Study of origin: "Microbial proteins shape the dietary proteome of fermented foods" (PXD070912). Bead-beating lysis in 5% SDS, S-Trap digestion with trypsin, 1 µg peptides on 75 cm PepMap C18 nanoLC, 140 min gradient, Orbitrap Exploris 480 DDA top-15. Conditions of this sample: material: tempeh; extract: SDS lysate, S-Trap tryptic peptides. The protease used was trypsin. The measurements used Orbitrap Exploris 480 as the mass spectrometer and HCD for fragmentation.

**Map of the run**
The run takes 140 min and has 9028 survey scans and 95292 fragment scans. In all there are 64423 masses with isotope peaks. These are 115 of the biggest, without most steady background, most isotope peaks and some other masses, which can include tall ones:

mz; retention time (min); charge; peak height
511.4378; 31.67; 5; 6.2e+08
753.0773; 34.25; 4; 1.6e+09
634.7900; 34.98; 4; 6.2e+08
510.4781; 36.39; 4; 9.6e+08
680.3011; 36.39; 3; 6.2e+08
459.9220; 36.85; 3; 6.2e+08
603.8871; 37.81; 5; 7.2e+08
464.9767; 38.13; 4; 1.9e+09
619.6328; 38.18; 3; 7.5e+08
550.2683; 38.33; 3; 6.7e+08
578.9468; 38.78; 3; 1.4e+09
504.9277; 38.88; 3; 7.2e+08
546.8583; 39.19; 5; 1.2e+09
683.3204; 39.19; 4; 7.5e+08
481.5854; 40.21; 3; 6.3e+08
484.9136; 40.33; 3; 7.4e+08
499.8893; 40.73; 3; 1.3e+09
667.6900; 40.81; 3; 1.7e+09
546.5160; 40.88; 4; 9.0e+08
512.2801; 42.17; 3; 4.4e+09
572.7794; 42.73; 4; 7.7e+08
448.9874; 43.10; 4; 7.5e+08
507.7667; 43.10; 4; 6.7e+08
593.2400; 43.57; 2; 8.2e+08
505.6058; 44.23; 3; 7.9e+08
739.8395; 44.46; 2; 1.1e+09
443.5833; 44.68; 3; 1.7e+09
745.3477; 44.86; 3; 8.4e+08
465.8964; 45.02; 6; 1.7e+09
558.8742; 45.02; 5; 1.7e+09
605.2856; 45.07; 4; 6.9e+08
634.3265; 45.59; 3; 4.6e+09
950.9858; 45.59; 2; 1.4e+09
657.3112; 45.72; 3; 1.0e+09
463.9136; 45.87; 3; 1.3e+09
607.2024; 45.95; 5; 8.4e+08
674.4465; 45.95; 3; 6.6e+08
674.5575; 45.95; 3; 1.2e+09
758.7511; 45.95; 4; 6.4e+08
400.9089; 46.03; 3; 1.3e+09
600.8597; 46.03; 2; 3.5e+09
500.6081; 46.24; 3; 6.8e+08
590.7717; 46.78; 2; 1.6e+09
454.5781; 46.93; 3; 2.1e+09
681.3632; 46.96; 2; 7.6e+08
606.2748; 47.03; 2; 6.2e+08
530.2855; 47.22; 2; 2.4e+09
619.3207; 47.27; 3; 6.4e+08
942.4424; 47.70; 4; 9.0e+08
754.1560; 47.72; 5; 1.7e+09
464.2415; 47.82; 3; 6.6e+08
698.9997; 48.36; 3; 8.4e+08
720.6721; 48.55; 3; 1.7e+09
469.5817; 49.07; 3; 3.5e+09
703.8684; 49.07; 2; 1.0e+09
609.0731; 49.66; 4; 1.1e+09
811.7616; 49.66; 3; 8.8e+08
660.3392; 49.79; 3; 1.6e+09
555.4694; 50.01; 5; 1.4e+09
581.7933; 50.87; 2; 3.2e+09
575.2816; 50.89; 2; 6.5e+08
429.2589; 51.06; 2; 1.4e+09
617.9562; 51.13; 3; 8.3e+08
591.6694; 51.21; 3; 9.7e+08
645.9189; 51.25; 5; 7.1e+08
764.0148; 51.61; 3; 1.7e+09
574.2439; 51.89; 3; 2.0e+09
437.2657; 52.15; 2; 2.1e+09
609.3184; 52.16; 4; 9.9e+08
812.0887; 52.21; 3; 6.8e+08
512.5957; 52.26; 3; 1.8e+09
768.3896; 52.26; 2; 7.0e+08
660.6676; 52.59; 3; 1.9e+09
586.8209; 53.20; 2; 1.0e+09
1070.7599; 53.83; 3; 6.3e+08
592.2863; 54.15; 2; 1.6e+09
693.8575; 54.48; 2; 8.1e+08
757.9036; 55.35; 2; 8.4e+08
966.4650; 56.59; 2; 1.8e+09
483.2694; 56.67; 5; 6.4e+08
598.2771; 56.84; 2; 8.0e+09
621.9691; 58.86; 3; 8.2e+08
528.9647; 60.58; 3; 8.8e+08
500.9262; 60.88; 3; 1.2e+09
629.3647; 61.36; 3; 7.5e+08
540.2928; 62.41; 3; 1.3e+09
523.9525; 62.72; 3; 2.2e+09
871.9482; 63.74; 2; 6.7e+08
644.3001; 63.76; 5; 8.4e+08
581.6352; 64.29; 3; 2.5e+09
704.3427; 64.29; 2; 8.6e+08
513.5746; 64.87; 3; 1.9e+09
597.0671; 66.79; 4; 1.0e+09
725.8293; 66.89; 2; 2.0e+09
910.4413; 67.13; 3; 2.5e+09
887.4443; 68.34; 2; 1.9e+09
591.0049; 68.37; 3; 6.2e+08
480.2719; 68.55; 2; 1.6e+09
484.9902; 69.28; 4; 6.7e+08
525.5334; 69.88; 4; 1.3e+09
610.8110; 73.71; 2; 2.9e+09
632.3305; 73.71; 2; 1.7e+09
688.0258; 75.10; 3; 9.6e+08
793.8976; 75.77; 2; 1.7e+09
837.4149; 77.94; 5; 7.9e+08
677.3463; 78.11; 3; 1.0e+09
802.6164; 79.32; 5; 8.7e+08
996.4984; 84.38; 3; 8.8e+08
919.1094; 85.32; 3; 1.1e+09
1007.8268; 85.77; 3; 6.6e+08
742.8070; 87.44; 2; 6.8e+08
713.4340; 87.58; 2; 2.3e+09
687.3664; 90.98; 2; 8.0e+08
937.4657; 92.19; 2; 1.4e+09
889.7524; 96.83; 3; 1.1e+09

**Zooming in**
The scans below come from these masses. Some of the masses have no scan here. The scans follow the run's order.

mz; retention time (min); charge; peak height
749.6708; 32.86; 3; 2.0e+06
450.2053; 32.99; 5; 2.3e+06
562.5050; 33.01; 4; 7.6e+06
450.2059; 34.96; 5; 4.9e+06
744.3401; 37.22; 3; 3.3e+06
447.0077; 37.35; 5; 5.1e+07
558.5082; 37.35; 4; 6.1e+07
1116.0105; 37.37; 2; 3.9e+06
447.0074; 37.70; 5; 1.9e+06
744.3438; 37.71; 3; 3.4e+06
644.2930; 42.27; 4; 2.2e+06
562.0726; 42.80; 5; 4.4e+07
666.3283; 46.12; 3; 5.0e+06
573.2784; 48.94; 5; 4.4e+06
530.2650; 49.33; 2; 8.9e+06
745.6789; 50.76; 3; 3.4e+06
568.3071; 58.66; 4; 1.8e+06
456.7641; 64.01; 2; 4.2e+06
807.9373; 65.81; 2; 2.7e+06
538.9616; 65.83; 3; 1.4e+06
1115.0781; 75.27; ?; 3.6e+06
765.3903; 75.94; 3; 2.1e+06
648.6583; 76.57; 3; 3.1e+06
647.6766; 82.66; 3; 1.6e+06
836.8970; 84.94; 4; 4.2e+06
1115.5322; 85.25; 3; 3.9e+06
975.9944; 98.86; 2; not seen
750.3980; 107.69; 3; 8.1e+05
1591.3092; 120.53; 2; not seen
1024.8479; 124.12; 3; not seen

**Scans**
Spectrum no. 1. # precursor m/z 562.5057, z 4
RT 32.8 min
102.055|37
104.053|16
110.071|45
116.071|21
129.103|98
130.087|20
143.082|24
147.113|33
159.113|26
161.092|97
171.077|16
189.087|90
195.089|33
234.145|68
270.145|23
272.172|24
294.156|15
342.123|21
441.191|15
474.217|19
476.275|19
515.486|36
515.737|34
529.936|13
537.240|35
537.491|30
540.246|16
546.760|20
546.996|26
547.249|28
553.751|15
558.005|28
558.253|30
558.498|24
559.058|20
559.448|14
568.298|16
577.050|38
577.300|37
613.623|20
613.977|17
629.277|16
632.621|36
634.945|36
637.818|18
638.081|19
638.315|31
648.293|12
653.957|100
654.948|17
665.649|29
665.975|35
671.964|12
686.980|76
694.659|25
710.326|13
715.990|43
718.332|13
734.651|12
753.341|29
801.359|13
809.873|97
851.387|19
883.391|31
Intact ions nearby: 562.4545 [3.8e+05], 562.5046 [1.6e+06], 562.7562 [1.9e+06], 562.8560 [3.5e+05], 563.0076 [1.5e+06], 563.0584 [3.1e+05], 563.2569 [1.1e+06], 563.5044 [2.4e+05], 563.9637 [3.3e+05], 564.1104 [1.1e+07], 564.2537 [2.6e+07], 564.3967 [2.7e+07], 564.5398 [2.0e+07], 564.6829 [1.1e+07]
Rank 1: TSVGHM[Oxidation]PSTKEEGHDFQESK
P(correct): 0.98
Also possible: none
Assigned peaks: 102.055 [immonium E], 104.053 [immonium M], 110.071 [immonium H], 129.103 [y1-H2O], 130.087 [y1-NH3], 147.113 [y1], 161.092 [a2], 171.077 [b2-H2O], 189.087 [b2], 195.089 [int(GH)], 234.145 [y2], 270.145 [b3-H2O], 294.156 [int(VGH)], 342.123 [int(GHM[Oxidation])], 441.191 [int(VGHM[Oxidation])], 474.217 [y8++], 515.486 [y18++++], 515.737 [y18++++ 13C], 537.240 [b15+++], 540.246 [y14+++], 558.005 [precursor-H2O++++], 558.253 [precursor-NH3++++], 629.277 [b6], 634.945 [y16+++], 638.315 [y5], 653.957 [y17+++], 671.964 [b18+++], 686.980 [y18+++], 715.990 [y19+++], 753.341 [y6], 801.359 [y14-NH3++], 809.873 [y14++], 851.387 [y15-CH4SO++], 883.391 [y15++]

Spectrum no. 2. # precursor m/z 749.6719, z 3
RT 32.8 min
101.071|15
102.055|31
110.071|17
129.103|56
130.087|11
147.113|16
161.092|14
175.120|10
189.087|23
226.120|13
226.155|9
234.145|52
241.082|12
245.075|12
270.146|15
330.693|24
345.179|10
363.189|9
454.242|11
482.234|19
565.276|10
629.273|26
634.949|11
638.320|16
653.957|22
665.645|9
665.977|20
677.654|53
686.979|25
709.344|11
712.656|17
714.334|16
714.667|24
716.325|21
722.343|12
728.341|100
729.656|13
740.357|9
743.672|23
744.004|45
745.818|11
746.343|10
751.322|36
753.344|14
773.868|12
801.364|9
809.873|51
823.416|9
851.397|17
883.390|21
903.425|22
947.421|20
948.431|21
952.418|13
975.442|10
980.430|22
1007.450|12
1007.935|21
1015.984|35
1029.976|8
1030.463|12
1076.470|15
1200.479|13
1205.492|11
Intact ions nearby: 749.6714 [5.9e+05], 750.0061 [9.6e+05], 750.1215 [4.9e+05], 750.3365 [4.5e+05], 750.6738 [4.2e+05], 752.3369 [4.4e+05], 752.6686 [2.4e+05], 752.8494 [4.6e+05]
Same neutral mass as scan 1, at another charge and at about the same time. The peaks in common include that scan's y1, y2, y5, y6, y14++, y15++, y17+++ and y18+++.
Rank 1: TSVGHM[Oxidation]PSTKEEGHDFQESK
P(correct): 0.99
Also possible: none
Assigned peaks: 101.071 [immonium Q], 102.055 [immonium E], 110.071 [immonium H], 129.103 [y1-H2O], 130.087 [y1-NH3], 147.113 [y1], 161.092 [a2], 189.087 [b2], 234.145 [y2], 270.146 [b3-H2O], 345.179 [b4], 363.189 [y3], 454.242 [a5], 482.234 [b5], 565.276 [b6-CH4SO], 629.273 [b6], 638.320 [y5], 653.957 [y17+++], 686.979 [y18+++], 728.341 [precursor-CH4SO+++], 743.672 [precursor-H2O+++], 744.004 [precursor-NH3+++], 753.344 [y6], 801.364 [y14-NH3++], 809.873 [y14++], 851.397 [y15-CH4SO++], 883.390 [y15++], 947.421 [y8], 948.431 [y17-CH4SO++], 980.430 [y17++], 1007.450 [b18++], 1029.976 [y18++], 1076.470 [y9], 1205.492 [y10]

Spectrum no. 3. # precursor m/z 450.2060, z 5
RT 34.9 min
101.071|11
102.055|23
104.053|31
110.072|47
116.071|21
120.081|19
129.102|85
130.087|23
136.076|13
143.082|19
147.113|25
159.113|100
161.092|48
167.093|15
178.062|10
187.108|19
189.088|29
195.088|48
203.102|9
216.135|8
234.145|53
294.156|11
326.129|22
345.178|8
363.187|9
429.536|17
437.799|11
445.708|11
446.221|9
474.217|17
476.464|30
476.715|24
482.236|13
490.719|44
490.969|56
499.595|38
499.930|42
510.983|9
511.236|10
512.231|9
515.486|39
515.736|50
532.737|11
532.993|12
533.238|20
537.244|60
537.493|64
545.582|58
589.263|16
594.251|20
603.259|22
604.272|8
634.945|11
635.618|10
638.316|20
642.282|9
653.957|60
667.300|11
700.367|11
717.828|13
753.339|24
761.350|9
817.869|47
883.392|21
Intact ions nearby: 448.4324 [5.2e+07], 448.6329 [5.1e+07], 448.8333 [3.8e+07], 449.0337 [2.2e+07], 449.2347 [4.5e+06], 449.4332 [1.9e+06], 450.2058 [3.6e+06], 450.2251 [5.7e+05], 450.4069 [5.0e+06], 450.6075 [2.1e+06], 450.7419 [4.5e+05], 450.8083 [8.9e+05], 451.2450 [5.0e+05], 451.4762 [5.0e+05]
The same neutral mass as scan 1, at another charge, but 2 min later. A modification may sit on another residue here, which would move the fragments between the two sites. Recurring here: scan 1's y1, y2, y5, y6, y8++, y15++, y16+++ and y17+++.
Rank 1: TSVGHMP[Oxidation]STKEEGHDFQESK
P(correct): 0.65
Also possible: TSVGHM[Oxidation]PSTKEEGHDFQESK, 0.35
Assigned peaks (best match): 101.071 [immonium Q], 102.055 [immonium E], 104.053 [immonium M], 110.072 [immonium H], 120.081 [immonium F], 129.102 [y1-H2O], 130.087 [y1-NH3], 147.113 [y1], 159.113 [int(SV-CO)], 161.092 [a2], 167.093 [int(GH-CO)], 187.108 [int(SV)], 189.088 [b2], 195.088 [int(GH)], 216.135 [y2-H2O], 234.145 [y2], 294.156 [int(VGH)], 326.129 [int(GHM)], 345.178 [b4], 363.187 [y3], 445.708 [y7++], 474.217 [y8++], 482.236 [b5], 545.582 [y14+++], 589.263 [y15+++], 594.251 [y10-H2O++], 603.259 [y10++], 634.945 [y16+++], 638.316 [y5], 642.282 [b12-NH3++], 653.957 [y17+++], 667.300 [y11++], 717.828 [y12++], 753.339 [y6], 761.350 [y13++], 817.869 [y14++], 883.392 [y15++]

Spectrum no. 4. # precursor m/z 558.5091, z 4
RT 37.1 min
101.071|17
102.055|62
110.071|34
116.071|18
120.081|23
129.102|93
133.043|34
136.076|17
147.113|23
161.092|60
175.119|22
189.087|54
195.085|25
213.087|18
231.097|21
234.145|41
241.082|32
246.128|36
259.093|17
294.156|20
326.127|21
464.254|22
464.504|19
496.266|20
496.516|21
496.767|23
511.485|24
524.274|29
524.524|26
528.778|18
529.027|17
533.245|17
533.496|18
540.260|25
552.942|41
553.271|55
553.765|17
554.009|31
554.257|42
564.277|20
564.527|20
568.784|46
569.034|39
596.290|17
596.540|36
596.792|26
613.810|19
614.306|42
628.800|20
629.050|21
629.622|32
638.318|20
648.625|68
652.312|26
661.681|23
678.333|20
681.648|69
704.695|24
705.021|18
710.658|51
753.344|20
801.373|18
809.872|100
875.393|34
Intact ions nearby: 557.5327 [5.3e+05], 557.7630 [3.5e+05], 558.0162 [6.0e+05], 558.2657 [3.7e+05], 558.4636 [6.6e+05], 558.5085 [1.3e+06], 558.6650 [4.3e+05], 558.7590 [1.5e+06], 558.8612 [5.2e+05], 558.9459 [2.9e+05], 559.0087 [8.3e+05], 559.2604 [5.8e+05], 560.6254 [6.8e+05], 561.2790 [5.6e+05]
Relative to scan 1, this peptide measures about 15.99 Da lighter. Recurring here: scan 1's b2, y1, y2, y5, y6 and y14++. Moved by the same mass, divided by the ion's charge: that scan's y15++ to 875.393, y16+++ to 629.622, y17+++ to 648.625, y18+++ to 681.648, y18++++ to 511.485.
Rank 1: TSVGHMPSTKEEGHDFQESK
P(correct): 0.99
Also possible: none
Assigned peaks: 101.071 [immonium Q], 102.055 [immonium E], 110.071 [immonium H], 120.081 [immonium F], 129.102 [y1-H2O], 147.113 [y1], 161.092 [a2], 189.087 [b2], 234.145 [y2], 246.128 [y4++], 294.156 [int(VGH)], 326.127 [int(GHM)], 511.485 [y18++++], 533.245 [y19++++], 533.496 [y19++++ 13C], 554.009 [precursor-H2O++++], 554.257 [precursor-H2O++++ 13C], 629.622 [y16+++], 638.318 [y5], 648.625 [y17+++], 681.648 [y18+++], 710.658 [y19+++], 753.344 [y6], 809.872 [y14++], 875.393 [y15++]

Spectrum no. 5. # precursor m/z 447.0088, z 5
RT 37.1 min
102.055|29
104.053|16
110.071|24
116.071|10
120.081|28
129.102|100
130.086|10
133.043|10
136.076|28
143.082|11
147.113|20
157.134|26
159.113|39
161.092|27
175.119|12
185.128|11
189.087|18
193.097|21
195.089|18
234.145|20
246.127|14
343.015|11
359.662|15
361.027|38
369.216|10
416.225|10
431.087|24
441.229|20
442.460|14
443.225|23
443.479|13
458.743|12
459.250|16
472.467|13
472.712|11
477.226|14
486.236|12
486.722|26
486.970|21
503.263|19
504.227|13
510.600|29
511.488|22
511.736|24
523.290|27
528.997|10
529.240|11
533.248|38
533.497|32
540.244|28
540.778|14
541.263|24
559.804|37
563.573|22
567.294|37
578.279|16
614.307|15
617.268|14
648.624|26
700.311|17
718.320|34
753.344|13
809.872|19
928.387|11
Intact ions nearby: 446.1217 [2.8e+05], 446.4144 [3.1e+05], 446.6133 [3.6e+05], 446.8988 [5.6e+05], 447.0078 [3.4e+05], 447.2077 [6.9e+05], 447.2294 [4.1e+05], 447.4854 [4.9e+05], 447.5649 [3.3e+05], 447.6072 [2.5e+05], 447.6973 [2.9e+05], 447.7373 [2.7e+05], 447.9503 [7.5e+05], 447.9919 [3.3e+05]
Same neutral mass as scan 4, in a different charge state and at about the same time. Shared peaks include scan 4's b2, y1, y2, y4++, y6, y14++ and y17+++.
Rank 1: TSVGHMPSTKEEGHDFQESK
P(correct): 0.90
Also possible: none
Assigned peaks: 102.055 [immonium E], 104.053 [immonium M], 110.071 [immonium H], 120.081 [immonium F], 129.102 [y1-H2O], 130.086 [y1-NH3], 147.113 [y1], 161.092 [a2], 189.087 [b2], 234.145 [y2], 246.127 [y4++], 540.244 [y14+++], 578.279 [b11++], 648.624 [y17+++], 753.344 [y6], 809.872 [y14++]

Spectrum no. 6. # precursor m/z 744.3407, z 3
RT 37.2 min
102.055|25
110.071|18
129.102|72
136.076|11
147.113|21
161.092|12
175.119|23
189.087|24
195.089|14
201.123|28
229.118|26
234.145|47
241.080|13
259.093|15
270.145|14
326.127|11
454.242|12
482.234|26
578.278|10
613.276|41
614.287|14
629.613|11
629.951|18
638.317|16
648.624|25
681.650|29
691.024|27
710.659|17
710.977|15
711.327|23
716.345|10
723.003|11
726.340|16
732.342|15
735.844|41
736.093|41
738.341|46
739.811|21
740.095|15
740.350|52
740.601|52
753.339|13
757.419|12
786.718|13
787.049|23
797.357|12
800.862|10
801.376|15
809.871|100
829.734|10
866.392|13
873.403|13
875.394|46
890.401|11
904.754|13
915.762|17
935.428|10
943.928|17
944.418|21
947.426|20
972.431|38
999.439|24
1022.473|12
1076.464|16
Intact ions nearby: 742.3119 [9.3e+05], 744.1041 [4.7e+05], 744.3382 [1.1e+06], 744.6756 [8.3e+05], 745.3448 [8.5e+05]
Same neutral mass as scan 4, in a different charge state and at about the same time. Recurring here: scan 4's y2, y5, y6, y14++, y15++, y17+++, y18+++ and y19+++.
Rank 1: TSVGHMPSTKEEGHDFQESK
P(correct): 0.99
Also possible: none
Assigned peaks: 102.055 [immonium E], 110.071 [immonium H], 129.102 [y1-H2O], 147.113 [y1], 161.092 [a2], 189.087 [b2], 195.089 [int(GH)], 234.145 [y2], 241.080 [int(EE-H2O)], 259.093 [int(EE)], 270.145 [b3-H2O], 326.127 [int(GHM)], 454.242 [a5], 482.234 [b5], 578.278 [b11++], 613.276 [b6], 638.317 [y5], 648.624 [y17+++], 681.650 [y18+++], 710.659 [y19+++], 738.341 [precursor-H2O+++], 753.339 [y6], 797.357 [b8], 800.862 [y14-H2O++], 809.871 [y14++], 866.392 [y15-H2O++], 875.394 [y15++], 890.401 [y7], 943.928 [y16++], 947.426 [y8], 972.431 [y17++], 999.439 [b18++], 1076.464 [y9]

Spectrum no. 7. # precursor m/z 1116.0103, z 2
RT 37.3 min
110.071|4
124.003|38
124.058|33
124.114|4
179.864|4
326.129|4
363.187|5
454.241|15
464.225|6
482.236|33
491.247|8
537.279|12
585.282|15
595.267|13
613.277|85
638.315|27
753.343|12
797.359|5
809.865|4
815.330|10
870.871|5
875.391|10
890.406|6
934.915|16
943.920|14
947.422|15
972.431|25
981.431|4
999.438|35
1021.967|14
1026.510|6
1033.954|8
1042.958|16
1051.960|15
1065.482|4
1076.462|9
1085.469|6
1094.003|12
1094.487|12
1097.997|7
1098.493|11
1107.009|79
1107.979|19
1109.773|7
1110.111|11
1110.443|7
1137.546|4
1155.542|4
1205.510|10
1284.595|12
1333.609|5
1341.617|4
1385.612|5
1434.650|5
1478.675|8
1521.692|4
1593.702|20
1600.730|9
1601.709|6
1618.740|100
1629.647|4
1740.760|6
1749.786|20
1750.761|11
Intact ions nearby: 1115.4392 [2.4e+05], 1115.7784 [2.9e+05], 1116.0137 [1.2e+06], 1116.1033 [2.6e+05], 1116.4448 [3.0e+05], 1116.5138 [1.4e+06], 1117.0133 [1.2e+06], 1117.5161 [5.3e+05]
The same neutral mass as scan 4, at another charge and at about the same time. Shared peaks include that scan's y5, y6, y14++ and y15++.
Rank 1: TSVGHMPSTKEEGHDFQESK
P(correct): 0.99
Also possible: none
Assigned peaks: 110.071 [immonium H], 326.129 [int(GHM)], 363.187 [y3], 454.241 [a5], 464.225 [b5-H2O], 482.236 [b5], 491.247 [y4], 585.282 [a6], 595.267 [b6-H2O], 613.277 [b6], 638.315 [y5], 753.343 [y6], 797.359 [b8], 809.865 [y14++], 875.391 [y15++], 890.406 [y7], 934.915 [b17++], 943.920 [y16++], 947.422 [y8], 972.431 [y17++], 999.438 [b18++], 1021.967 [y18++], 1026.510 [b10], 1033.954 [b19-H2O++], 1042.958 [b19++], 1065.482 [y19++], 1076.462 [y9], 1107.009 [precursor-H2O++], 1137.546 [b11-H2O], 1155.542 [b11], 1205.510 [y10], 1284.595 [b12], 1333.609 [y11], 1341.617 [b13], 1434.650 [y12], 1478.675 [b14], 1521.692 [y13], 1593.702 [b15], 1600.730 [y14-H2O], 1601.709 [y14-NH3], 1618.740 [y14], 1740.760 [b16], 1749.786 [y15]

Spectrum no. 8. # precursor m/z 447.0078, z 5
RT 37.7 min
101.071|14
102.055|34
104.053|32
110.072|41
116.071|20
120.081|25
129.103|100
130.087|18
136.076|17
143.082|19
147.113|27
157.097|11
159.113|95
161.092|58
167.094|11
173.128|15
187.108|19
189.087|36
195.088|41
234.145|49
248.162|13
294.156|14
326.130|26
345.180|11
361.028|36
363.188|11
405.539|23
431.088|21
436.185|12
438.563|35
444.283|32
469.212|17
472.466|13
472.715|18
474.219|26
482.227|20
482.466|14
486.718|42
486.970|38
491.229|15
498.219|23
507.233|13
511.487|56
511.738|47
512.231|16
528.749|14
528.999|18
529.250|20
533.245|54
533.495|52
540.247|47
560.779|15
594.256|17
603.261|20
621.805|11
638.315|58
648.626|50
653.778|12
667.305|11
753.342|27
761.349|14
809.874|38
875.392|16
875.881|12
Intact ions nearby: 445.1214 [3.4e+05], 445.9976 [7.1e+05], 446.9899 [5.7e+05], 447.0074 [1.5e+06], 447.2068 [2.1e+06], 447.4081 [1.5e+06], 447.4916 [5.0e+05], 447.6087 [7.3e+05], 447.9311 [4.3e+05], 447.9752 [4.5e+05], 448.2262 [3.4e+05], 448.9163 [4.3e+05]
The same neutral mass as scan 6, in a different charge state. Shared peaks include that scan's b2, y1, y2, y5, y6, y14++, y15++ and y17+++.
Rank 1: TSVGHMPSTKEEGHDFQESK
P(correct): 0.99
Also possible: none
Assigned peaks: 101.071 [immonium Q], 102.055 [immonium E], 104.053 [immonium M], 110.072 [immonium H], 120.081 [immonium F], 129.103 [y1-H2O], 130.087 [y1-NH3], 147.113 [y1], 161.092 [a2], 189.087 [b2], 234.145 [y2], 294.156 [int(VGH)], 326.130 [int(GHM)], 345.180 [b4], 363.188 [y3], 474.219 [y8++], 540.247 [y14+++], 594.256 [y10-H2O++], 603.261 [y10++], 638.315 [y5], 648.626 [y17+++], 667.305 [y11++], 753.342 [y6], 761.349 [y13++], 809.874 [y14++], 875.392 [y15++]

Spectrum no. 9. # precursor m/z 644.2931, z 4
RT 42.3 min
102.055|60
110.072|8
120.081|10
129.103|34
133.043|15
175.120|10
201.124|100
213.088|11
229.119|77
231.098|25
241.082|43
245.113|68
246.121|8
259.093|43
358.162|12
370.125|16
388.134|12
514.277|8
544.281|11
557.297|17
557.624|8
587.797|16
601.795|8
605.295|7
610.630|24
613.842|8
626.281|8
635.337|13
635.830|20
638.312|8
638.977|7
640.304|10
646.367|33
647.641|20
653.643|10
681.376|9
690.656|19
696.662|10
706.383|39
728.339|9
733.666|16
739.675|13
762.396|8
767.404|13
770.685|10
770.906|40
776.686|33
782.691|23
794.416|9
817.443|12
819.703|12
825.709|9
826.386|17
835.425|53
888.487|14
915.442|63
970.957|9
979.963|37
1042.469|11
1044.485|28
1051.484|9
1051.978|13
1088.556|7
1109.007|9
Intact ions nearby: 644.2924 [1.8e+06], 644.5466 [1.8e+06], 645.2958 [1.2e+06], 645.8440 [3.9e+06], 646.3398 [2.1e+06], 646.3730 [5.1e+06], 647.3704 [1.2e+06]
Rank 1: VEEEEEC[Carbamidomethyl]EEGQIPRPRPQHPE
P(correct): 0.99
Also possible: none
Assigned peaks: 102.055 [immonium E], 110.072 [immonium H], 133.043 [immonium C(cam)], 201.124 [a2], 229.119 [b2], 231.098 [int(EE-CO)], 241.082 [int(EE-H2O)], 245.113 [y2], 259.093 [int(EE)], 358.162 [b3], 370.125 [int(EEE-H2O)], 388.134 [int(EEE)], 514.277 [y13+++], 557.297 [y9++], 610.630 [y15+++], 613.842 [y10++], 653.643 [y16+++], 696.662 [y17+++], 706.383 [y12++], 739.675 [y18+++], 762.396 [y13-NH3++], 770.906 [y13++], 782.691 [y19+++], 825.709 [y20+++], 835.425 [y14++], 915.442 [y15++], 970.957 [y16-H2O++], 979.963 [y16++], 1044.485 [y17++], 1109.007 [y18++]

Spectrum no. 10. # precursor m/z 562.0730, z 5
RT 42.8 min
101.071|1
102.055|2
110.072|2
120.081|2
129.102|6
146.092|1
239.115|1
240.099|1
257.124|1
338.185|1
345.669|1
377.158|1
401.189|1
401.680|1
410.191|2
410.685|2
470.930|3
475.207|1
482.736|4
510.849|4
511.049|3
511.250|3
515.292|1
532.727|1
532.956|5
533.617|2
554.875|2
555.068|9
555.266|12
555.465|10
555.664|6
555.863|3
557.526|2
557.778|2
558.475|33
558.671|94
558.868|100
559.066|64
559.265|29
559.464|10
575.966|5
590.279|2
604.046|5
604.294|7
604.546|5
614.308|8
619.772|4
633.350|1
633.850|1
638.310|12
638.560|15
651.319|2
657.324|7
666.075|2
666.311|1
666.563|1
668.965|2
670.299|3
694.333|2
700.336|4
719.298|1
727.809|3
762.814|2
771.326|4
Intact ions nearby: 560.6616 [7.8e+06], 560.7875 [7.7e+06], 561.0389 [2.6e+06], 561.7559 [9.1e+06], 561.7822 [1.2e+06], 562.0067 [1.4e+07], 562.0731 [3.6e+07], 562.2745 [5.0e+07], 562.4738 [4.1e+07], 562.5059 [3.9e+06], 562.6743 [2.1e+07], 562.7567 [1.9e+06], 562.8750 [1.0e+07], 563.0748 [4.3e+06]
Rank 1: no reliable match

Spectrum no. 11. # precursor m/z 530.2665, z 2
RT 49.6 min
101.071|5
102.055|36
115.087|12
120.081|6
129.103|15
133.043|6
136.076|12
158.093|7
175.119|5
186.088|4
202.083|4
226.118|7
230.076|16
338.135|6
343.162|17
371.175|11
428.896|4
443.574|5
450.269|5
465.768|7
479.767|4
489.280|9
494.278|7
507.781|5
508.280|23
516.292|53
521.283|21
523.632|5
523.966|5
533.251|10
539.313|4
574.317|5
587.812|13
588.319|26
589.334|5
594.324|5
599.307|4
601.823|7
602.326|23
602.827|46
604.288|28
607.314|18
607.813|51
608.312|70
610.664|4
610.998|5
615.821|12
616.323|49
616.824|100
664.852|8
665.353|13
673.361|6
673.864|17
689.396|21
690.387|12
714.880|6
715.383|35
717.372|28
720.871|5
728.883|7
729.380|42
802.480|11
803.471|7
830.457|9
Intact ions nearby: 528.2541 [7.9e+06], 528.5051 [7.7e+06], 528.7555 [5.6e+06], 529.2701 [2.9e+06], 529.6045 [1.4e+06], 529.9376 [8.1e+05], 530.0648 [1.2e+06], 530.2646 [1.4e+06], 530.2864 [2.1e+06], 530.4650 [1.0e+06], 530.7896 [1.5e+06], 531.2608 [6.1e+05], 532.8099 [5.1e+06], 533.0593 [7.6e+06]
Rank 1: NDLLATC[Carbamidomethyl]PR
P(correct): 0.90
Also possible: none
Assigned peaks: 133.043 [immonium C(cam)], 158.093 [y1-NH3], 175.119 [y1], 202.083 [a2], 230.076 [b2], 343.162 [b3], 533.251 [y4], 604.288 [y5], 717.372 [y6], 830.457 [y7]
Apparently also in the isolation window: C[Carbamidomethyl]PLTVVQSR [z=2] - 371.175 [b3], 489.280 [y4], 689.396 [y6], 802.480 [y7]

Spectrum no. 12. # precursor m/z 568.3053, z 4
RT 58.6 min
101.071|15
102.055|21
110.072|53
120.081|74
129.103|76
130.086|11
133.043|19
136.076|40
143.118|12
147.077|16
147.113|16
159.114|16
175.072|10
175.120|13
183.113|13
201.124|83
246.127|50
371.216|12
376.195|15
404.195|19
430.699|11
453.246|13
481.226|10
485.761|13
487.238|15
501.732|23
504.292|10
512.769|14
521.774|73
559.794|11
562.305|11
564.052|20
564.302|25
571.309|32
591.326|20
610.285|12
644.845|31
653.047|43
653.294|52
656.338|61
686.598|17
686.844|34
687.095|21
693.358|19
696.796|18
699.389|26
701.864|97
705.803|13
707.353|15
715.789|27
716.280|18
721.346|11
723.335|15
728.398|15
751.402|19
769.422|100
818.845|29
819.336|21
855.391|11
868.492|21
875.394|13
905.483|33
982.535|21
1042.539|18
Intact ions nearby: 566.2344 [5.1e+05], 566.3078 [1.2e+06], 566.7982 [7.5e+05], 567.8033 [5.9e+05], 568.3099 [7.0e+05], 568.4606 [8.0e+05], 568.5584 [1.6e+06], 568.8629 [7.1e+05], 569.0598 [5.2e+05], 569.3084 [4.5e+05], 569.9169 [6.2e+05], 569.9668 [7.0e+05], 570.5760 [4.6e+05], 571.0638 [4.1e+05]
Rank 1: SSIRPDIVNFVHSNISKNSR
P(correct): 0.99
Also possible: none
Assigned peaks: 110.072 [immonium H], 120.081 [immonium F], 147.077 [a2], 175.072 [b2], 175.120 [y1], 183.113 [int(SI-H2O)], 201.124 [int(SI)], 376.195 [y3], 453.246 [y8++], 504.292 [y4], 512.769 [y9-H2O++], 521.774 [y9++], 562.305 [y10-H2O++], 564.052 [precursor-NH3++++], 564.302 [precursor-NH3++++ 13C], 571.309 [y10++], 591.326 [y5], 644.845 [y11++], 656.338 [b6], 693.358 [y12-NH3++], 699.389 [y18+++], 701.864 [y12++], 728.398 [y19+++], 751.402 [y13++], 769.422 [b7], 868.492 [b8], 905.483 [y8], 982.535 [b9], 1042.539 [y9]

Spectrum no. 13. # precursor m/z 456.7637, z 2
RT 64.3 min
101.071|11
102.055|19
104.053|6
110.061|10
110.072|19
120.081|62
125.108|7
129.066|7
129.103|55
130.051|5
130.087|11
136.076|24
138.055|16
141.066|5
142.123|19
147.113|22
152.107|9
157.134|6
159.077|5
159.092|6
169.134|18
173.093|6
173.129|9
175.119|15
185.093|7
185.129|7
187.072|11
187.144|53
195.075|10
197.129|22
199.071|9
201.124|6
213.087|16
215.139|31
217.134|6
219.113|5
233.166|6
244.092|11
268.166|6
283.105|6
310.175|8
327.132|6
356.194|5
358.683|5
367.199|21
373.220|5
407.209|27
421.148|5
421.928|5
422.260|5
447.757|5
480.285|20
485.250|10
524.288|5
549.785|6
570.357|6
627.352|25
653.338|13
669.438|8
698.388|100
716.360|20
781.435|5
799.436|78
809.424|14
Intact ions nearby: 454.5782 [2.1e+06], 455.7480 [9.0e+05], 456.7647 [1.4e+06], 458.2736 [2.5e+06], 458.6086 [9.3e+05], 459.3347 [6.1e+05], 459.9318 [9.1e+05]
Rank 1: LTAFLGYK
P(correct): 0.99
Also possible: none
Assigned peaks: 120.081 [immonium F], 129.103 [y1-H2O], 130.087 [y1-NH3], 136.076 [immonium Y], 147.113 [y1], 173.093 [int(TA)], 187.144 [a2], 197.129 [b2-H2O], 215.139 [b2], 219.113 [int(AF)], 268.166 [b3-H2O], 310.175 [y2], 367.199 [y3], 447.757 [precursor-H2O++], 480.285 [y4], 627.352 [y5], 698.388 [y6], 799.436 [y7]

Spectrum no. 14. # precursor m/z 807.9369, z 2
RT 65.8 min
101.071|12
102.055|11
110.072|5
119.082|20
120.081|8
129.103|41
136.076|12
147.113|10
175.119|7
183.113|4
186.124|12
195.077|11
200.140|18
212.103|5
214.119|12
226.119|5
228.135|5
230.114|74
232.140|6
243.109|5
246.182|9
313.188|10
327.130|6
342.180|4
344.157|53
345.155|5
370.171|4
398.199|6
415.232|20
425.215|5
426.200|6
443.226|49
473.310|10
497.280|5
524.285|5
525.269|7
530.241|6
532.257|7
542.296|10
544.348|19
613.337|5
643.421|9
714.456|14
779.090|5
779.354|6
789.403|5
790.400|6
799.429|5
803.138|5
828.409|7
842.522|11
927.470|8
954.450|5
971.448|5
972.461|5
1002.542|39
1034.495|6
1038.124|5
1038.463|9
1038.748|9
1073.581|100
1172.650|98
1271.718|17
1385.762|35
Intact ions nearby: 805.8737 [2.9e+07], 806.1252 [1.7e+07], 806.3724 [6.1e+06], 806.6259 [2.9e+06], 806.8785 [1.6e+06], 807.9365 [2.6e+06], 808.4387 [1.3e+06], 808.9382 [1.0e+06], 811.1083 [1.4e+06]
Rank 1: TQNVVAC[Carbamidomethyl]QAVANIVK
P(correct): 0.99
Also possible: none
Assigned peaks: 101.071 [immonium Q], 129.103 [y1-H2O], 147.113 [y1], 186.124 [int(NV-CO)], 200.140 [int(NI-CO)], 212.103 [b2-H2O], 214.119 [int(NV)], 228.135 [int(NI)], 230.114 [b2], 243.109 [int(QN)], 246.182 [y2], 313.188 [int(NVV)], 327.130 [b3-NH3], 342.180 [int(QNV)], 344.157 [b3], 415.232 [a4], 425.215 [b4-H2O], 426.200 [b4-NH3], 443.226 [b4], 473.310 [y4], 524.285 [b5-H2O], 525.269 [b5-NH3], 542.296 [b5], 544.348 [y5], 613.337 [b6], 643.421 [y6], 714.456 [y7], 799.429 [precursor-NH3++], 954.450 [b9-H2O], 972.461 [b9], 1002.542 [y9], 1073.581 [y10], 1172.650 [y11], 1271.718 [y12], 1385.762 [y13]

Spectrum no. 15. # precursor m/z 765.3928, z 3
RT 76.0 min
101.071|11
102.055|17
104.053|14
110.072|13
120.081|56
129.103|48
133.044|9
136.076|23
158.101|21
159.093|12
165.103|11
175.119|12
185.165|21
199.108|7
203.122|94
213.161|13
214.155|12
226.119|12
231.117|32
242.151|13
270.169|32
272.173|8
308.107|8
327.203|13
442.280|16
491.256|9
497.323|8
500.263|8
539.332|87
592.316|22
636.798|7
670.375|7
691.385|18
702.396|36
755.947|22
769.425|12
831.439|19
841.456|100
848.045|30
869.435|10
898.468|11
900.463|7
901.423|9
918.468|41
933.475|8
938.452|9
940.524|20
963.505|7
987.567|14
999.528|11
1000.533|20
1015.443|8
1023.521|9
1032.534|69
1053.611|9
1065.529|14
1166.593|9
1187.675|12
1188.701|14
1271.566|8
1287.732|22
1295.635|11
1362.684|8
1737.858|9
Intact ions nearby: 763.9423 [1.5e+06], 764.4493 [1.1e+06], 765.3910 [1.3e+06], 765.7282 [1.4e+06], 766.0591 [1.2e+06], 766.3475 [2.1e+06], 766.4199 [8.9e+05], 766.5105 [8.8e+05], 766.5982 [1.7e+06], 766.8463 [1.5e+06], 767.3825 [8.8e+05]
Rank 1: MVPTKPM[Oxidation]VVETFSEYPPLGR
P(correct): 0.99
Also possible: none
Assigned peaks: 102.055 [immonium E], 104.053 [immonium M], 120.081 [immonium F], 136.076 [immonium Y], 175.119 [y1], 199.108 [int(PT)], 203.122 [a2], 231.117 [b2], 270.169 [y5++], 327.203 [int(PTK)], 442.280 [y4], 539.332 [y5], 702.396 [y6], 831.439 [y7], 869.435 [y15++], 900.463 [b8], 918.468 [y8], 933.475 [y16++], 999.528 [b9], 1000.533 [y18-CH4SO++], 1023.521 [b18-NH3++], 1032.534 [y18++], 1065.529 [y9], 1166.593 [y10], 1295.635 [y11], 1737.858 [y15]

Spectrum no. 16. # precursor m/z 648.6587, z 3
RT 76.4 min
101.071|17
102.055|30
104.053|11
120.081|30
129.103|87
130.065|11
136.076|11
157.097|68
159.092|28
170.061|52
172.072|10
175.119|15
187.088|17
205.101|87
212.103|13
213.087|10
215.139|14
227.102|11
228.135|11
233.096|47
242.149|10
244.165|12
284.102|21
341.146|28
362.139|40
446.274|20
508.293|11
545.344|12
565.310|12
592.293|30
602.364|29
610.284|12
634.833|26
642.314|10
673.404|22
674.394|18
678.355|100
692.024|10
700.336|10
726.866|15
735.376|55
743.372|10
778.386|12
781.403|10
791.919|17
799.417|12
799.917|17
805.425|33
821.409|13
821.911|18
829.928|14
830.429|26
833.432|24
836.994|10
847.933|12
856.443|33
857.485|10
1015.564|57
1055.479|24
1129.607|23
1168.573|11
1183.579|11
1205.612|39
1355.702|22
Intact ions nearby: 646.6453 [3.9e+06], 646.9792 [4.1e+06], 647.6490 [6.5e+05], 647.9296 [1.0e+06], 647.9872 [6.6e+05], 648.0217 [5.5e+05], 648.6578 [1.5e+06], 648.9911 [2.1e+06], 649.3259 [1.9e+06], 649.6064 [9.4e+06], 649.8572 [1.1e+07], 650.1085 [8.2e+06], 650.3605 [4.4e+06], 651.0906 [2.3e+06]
Rank 1: TMEINPENPIMEELRK
P(correct): 0.99
Also possible: none
Assigned peaks: 102.055 [immonium E], 104.053 [immonium M], 129.103 [y1-H2O], 205.101 [a2], 233.096 [b2], 341.146 [int(NPE)], 362.139 [b3], 545.344 [y4], 565.310 [y9++], 678.355 [y11++], 726.866 [y12-NH3++], 735.376 [y12++], 791.919 [y13++], 805.425 [y6], 847.933 [y14-NH3++], 856.443 [y14++], 1015.564 [y8], 1129.607 [y9], 1355.702 [y11]

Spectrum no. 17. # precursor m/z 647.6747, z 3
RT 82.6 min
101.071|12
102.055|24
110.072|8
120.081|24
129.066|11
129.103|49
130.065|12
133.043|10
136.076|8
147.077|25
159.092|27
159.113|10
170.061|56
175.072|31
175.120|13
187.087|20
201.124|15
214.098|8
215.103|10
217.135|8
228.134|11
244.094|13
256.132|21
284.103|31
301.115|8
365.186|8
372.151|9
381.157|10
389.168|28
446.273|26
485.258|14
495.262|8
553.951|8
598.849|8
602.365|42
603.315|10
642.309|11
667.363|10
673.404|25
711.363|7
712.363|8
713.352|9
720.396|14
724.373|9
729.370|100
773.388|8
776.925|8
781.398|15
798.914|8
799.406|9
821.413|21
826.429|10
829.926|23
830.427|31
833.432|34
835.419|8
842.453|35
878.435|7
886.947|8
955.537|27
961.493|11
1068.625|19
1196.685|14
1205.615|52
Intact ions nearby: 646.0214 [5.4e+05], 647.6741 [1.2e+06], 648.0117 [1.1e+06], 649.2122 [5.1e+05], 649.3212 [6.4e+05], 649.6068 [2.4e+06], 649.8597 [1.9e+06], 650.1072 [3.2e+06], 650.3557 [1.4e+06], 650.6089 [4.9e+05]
Rank 1: SSVDINEGALLLPHFNSK
P(correct): 0.99
Also possible: none
Assigned peaks: 102.055 [immonium E], 110.072 [immonium H], 120.081 [immonium F], 129.103 [y1-H2O], 147.077 [a2], 175.072 [b2], 256.132 [b3-H2O], 301.115 [int(NEG)], 365.186 [y6++], 372.151 [int(NEGA)], 389.168 [b4], 495.262 [y4], 598.849 [y11++], 711.363 [y6-H2O], 720.396 [y13++], 729.370 [y6], 776.925 [y14++], 842.453 [y7], 955.537 [y8], 1068.625 [y9], 1196.685 [y11]

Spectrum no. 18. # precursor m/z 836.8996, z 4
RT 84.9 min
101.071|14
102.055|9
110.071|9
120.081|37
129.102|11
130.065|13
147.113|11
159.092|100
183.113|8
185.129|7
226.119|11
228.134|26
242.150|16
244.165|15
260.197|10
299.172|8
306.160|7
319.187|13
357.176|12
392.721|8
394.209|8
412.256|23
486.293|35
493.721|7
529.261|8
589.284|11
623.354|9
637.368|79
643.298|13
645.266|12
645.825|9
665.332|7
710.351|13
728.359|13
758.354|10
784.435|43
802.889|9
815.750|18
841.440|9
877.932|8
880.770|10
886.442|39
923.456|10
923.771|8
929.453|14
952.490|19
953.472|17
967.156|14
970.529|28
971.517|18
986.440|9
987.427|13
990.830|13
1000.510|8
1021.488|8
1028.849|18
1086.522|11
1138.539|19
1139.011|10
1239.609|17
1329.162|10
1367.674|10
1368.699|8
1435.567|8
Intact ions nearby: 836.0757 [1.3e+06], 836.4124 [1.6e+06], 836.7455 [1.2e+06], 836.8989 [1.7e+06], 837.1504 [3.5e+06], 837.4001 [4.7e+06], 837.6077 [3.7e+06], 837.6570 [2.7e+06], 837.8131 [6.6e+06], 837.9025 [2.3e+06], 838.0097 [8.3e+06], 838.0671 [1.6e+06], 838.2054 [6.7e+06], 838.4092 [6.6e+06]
Rank 1: GAIADTQAIADAC[Carbamidomethyl]SSGHVAGYSGDVWFPQPAPK
P(correct): 0.90
Also possible: none
Assigned peaks: 101.071 [a2], 110.071 [immonium H], 120.081 [immonium F], 129.102 [y1-H2O], 147.113 [y1], 159.092 [immonium W], 185.129 [int(AI)], 226.119 [int(PQ)], 228.134 [int(VAG)], 242.150 [b3], 244.165 [y2], 319.187 [y6++], 392.721 [y7++], 394.209 [int(PQPA)], 412.256 [y4], 529.261 [b6], 637.368 [y6], 710.351 [b8-H2O], 728.359 [b8], 784.435 [y7], 841.440 [b9]

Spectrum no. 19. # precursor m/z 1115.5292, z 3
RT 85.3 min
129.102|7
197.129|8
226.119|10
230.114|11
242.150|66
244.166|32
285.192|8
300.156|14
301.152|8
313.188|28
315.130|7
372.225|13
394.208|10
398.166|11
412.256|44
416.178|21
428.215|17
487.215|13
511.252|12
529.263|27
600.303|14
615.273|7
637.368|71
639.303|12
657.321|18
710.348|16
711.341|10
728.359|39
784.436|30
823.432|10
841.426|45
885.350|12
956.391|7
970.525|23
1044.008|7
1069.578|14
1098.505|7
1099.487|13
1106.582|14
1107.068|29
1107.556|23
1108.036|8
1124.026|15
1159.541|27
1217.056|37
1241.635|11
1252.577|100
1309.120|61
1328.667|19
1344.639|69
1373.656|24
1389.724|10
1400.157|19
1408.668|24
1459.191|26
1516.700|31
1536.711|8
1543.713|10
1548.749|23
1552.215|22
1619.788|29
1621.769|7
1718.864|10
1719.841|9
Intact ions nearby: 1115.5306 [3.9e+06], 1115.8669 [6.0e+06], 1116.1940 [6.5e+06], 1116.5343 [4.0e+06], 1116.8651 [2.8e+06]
The same neutral mass as scan 18, at another charge and at about the same time. The peaks in common include scan 18's b3, b6, b8, y2, y4, y6 and y7.
Rank 1: GAIADTQAIADAC[Carbamidomethyl]SSGHVAGYSGDVWFPQPAPK
P(correct): 0.99
Also possible: none
Assigned peaks: 129.102 [y1-H2O], 226.119 [int(PQ)], 230.114 [int(TQ)], 242.150 [b3], 244.166 [y2], 285.192 [a4], 300.156 [int(IAD)], 301.152 [int(TQA)], 313.188 [b4], 394.208 [int(PQPA)], 412.256 [y4], 416.178 [int(ADTQ)], 428.215 [b5], 511.252 [b6-H2O], 529.263 [b6], 637.368 [y6], 639.303 [b7-H2O], 657.321 [b7], 710.348 [b8-H2O], 711.341 [b8-NH3], 728.359 [b8], 784.436 [y7], 823.432 [b9-H2O], 970.525 [y8], 1044.008 [y20++], 1069.578 [y9], 1124.026 [y21++], 1159.541 [y22++], 1217.056 [y23++], 1241.635 [y11], 1252.577 [y24++], 1309.120 [y25++], 1328.667 [y12], 1344.639 [y26++], 1400.157 [y27-NH3++], 1408.668 [y27++], 1459.191 [y28++], 1516.700 [y29++], 1543.713 [y30-NH3++], 1548.749 [y14], 1552.215 [y30++], 1619.788 [y15], 1718.864 [y16]

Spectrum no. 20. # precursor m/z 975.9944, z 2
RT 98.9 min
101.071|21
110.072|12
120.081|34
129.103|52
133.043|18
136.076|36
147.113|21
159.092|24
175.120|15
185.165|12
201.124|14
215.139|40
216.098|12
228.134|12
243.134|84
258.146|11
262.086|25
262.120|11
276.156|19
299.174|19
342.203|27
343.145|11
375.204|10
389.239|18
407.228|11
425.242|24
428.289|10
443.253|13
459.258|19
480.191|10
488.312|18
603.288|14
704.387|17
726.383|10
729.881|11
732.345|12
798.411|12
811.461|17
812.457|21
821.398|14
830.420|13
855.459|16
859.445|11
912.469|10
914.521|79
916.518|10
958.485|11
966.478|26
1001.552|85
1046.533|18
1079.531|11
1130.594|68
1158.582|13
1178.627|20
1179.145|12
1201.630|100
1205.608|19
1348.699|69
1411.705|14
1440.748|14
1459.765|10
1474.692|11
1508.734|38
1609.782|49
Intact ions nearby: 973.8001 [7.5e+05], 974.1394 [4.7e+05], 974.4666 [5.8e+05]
Rank 1: ELVTC[Carbamidomethyl]FAESPLSEVIEK
P(correct): 0.99
Also possible: none
Assigned peaks: 120.081 [immonium F], 129.103 [y1-H2O], 133.043 [immonium C(cam)], 147.113 [y1], 201.124 [int(VT)], 215.139 [a2], 243.134 [b2], 258.146 [y2-H2O], 262.086 [int(TC[Carbamidomethyl])], 276.156 [y2], 342.203 [b3], 389.239 [y3], 425.242 [b4-H2O], 443.253 [b4], 480.191 [int(TC[Carbamidomethyl]FA)], 488.312 [y4], 603.288 [b5], 704.387 [y6], 732.345 [b6-H2O], 914.521 [y8], 1001.552 [y9], 1130.594 [y10], 1201.630 [y11], 1348.699 [y12], 1508.734 [y13], 1609.782 [y14]

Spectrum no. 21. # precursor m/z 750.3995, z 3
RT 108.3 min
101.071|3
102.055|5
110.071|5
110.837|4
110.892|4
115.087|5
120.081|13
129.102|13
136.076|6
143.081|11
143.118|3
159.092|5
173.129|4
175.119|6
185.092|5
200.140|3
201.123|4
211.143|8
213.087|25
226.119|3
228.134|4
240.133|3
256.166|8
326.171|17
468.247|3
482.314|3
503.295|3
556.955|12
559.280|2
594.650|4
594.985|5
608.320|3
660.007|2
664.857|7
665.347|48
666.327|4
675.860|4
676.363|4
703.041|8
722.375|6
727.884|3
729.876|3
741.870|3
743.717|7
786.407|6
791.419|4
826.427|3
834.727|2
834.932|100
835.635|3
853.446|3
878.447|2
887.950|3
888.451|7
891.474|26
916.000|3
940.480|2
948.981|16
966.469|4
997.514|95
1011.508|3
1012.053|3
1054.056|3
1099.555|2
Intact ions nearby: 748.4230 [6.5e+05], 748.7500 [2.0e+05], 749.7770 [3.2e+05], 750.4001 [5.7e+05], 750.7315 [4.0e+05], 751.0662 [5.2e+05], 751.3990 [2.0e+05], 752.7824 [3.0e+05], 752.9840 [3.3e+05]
Rank 1: AALPDLPQDLVSEMMRPPLR
P(correct): 0.99
Also possible: none
Assigned peaks: 101.071 [immonium Q], 102.055 [immonium E], 115.087 [a2], 143.081 [b2], 175.119 [y1], 185.092 [int(PD-CO)], 211.143 [int(LP)], 213.087 [int(PD)], 226.119 [int(PQ)], 256.166 [b3], 326.171 [int(LPD)], 468.247 [b5], 482.314 [y4], 608.320 [y10++], 664.857 [y11++], 665.347 [y17+++], 703.041 [y18+++], 722.375 [y12++], 786.407 [y13++], 834.932 [y14++], 891.474 [y15++], 940.480 [y16-NH3++], 948.981 [y16++], 997.514 [y17++], 1054.056 [y18++]

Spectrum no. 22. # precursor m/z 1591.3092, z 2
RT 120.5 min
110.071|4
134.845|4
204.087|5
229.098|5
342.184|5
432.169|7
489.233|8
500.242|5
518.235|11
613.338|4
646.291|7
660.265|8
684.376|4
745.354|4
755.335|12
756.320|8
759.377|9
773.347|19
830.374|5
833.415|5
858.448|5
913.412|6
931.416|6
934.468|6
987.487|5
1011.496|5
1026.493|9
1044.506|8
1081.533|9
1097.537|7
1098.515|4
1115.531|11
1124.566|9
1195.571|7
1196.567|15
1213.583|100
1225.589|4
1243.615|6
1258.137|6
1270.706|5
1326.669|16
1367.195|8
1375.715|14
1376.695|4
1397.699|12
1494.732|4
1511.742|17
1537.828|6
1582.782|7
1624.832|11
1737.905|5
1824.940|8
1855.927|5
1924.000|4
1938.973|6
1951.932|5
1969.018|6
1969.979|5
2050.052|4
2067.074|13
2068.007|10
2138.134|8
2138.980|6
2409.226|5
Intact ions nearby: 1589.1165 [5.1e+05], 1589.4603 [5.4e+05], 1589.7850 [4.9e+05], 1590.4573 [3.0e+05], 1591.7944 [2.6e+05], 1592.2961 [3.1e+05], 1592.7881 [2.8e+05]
Rank 1: TNDTPMIGTLAGANSLLNALPEEVIQHTFN
P(correct): 0.99
Also possible: none
Assigned peaks: 110.071 [immonium H], 229.098 [int(PM)], 342.184 [int(PMI)], 432.169 [b4], 518.235 [y4], 613.338 [int(PMIGTL)], 646.291 [y5], 660.265 [b6], 745.354 [a7], 755.335 [b7-H2O], 756.320 [b7-NH3], 759.377 [y6], 773.347 [b7], 830.374 [b8], 858.448 [y7], 913.412 [b9-H2O], 931.416 [b9], 987.487 [y8], 1026.493 [b10-H2O], 1044.506 [b10], 1097.537 [b11-H2O], 1098.515 [b11-NH3], 1115.531 [b11], 1195.571 [y10-H2O], 1196.567 [y10-NH3], 1213.583 [y10], 1225.589 [b13-H2O], 1243.615 [b13], 1326.669 [y11], 1367.195 [y26-NH3++], 1375.715 [y26++], 1397.699 [y12], 1494.732 [y13-NH3], 1511.742 [y13], 1582.782 [precursor-NH3++], 1624.832 [y14], 1737.905 [y15], 1824.940 [y16], 1855.927 [b19], 1938.973 [y17], 1969.018 [b20], 2050.052 [y19-NH3], 2067.074 [y19], 2409.226 [y23]

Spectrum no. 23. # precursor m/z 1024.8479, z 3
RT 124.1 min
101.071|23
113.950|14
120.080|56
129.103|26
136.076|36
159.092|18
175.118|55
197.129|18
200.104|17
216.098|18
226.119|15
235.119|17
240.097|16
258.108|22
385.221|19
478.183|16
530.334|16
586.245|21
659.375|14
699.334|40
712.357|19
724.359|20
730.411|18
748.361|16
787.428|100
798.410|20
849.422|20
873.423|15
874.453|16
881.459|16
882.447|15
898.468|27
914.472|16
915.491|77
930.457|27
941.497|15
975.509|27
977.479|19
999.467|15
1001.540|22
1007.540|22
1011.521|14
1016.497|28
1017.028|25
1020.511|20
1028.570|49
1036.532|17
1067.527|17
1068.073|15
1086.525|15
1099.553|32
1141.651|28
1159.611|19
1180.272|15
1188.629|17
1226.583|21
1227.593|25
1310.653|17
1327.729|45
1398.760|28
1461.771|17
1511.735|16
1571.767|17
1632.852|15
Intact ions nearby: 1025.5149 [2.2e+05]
Rank 1: AQQEEIGDGANLTISFAGELLQGAEELIR
P(correct): 0.90
Also possible: none
Assigned peaks: 101.071 [immonium Q], 120.080 [immonium F], 175.118 [y1], 200.104 [b2], 240.097 [int(QE-H2O)], 258.108 [int(QE)], 385.221 [y7-H2O++], 530.334 [y4], 586.245 [b5], 659.375 [y5], 699.334 [b6], 730.411 [y6], 787.428 [y7], 898.468 [y8-NH3], 915.491 [y8], 1028.570 [y9], 1141.651 [y10], 1226.583 [b12], 1227.593 [b12 13C], 1327.729 [y12], 1398.760 [y13], 1632.852 [y15]

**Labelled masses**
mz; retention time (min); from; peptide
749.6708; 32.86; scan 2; TSVGHM[Oxidation]PSTKEEGHDFQESK
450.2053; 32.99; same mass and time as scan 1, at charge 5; TSVGHM[Oxidation]PSTKEEGHDFQESK
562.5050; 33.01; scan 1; TSVGHM[Oxidation]PSTKEEGHDFQESK
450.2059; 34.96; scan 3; TSVGHMP[Oxidation]STKEEGHDFQESK (site uncertain)
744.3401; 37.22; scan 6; TSVGHMPSTKEEGHDFQESK
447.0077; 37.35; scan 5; TSVGHMPSTKEEGHDFQESK
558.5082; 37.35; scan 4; TSVGHMPSTKEEGHDFQESK
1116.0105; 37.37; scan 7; TSVGHMPSTKEEGHDFQESK
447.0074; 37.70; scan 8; TSVGHMPSTKEEGHDFQESK
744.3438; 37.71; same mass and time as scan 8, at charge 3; TSVGHMPSTKEEGHDFQESK
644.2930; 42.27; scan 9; VEEEEEC[Carbamidomethyl]EEGQIPRPRPQHPE
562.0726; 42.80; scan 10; unknown
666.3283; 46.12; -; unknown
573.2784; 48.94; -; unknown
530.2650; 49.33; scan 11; NDLLATC[Carbamidomethyl]PR
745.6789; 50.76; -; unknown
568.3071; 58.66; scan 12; SSIRPDIVNFVHSNISKNSR
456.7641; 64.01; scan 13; LTAFLGYK
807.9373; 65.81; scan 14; TQNVVAC[Carbamidomethyl]QAVANIVK
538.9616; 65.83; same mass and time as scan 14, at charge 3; TQNVVAC[Carbamidomethyl]QAVANIVK
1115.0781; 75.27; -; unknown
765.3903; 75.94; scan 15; MVPTKPM[Oxidation]VVETFSEYPPLGR
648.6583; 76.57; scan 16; TMEINPENPIMEELRK
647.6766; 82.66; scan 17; SSVDINEGALLLPHFNSK
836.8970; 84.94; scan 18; GAIADTQAIADAC[Carbamidomethyl]SSGHVAGYSGDVWFPQPAPK
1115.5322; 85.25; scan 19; GAIADTQAIADAC[Carbamidomethyl]SSGHVAGYSGDVWFPQPAPK
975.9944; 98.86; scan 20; ELVTC[Carbamidomethyl]FAESPLSEVIEK
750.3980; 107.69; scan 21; AALPDLPQDLVSEMMRPPLR
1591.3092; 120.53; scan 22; TNDTPMIGTLAGANSLLNALPEEVIQHTFN
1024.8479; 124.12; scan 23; AQQEEIGDGANLTISFAGELLQGAEELIR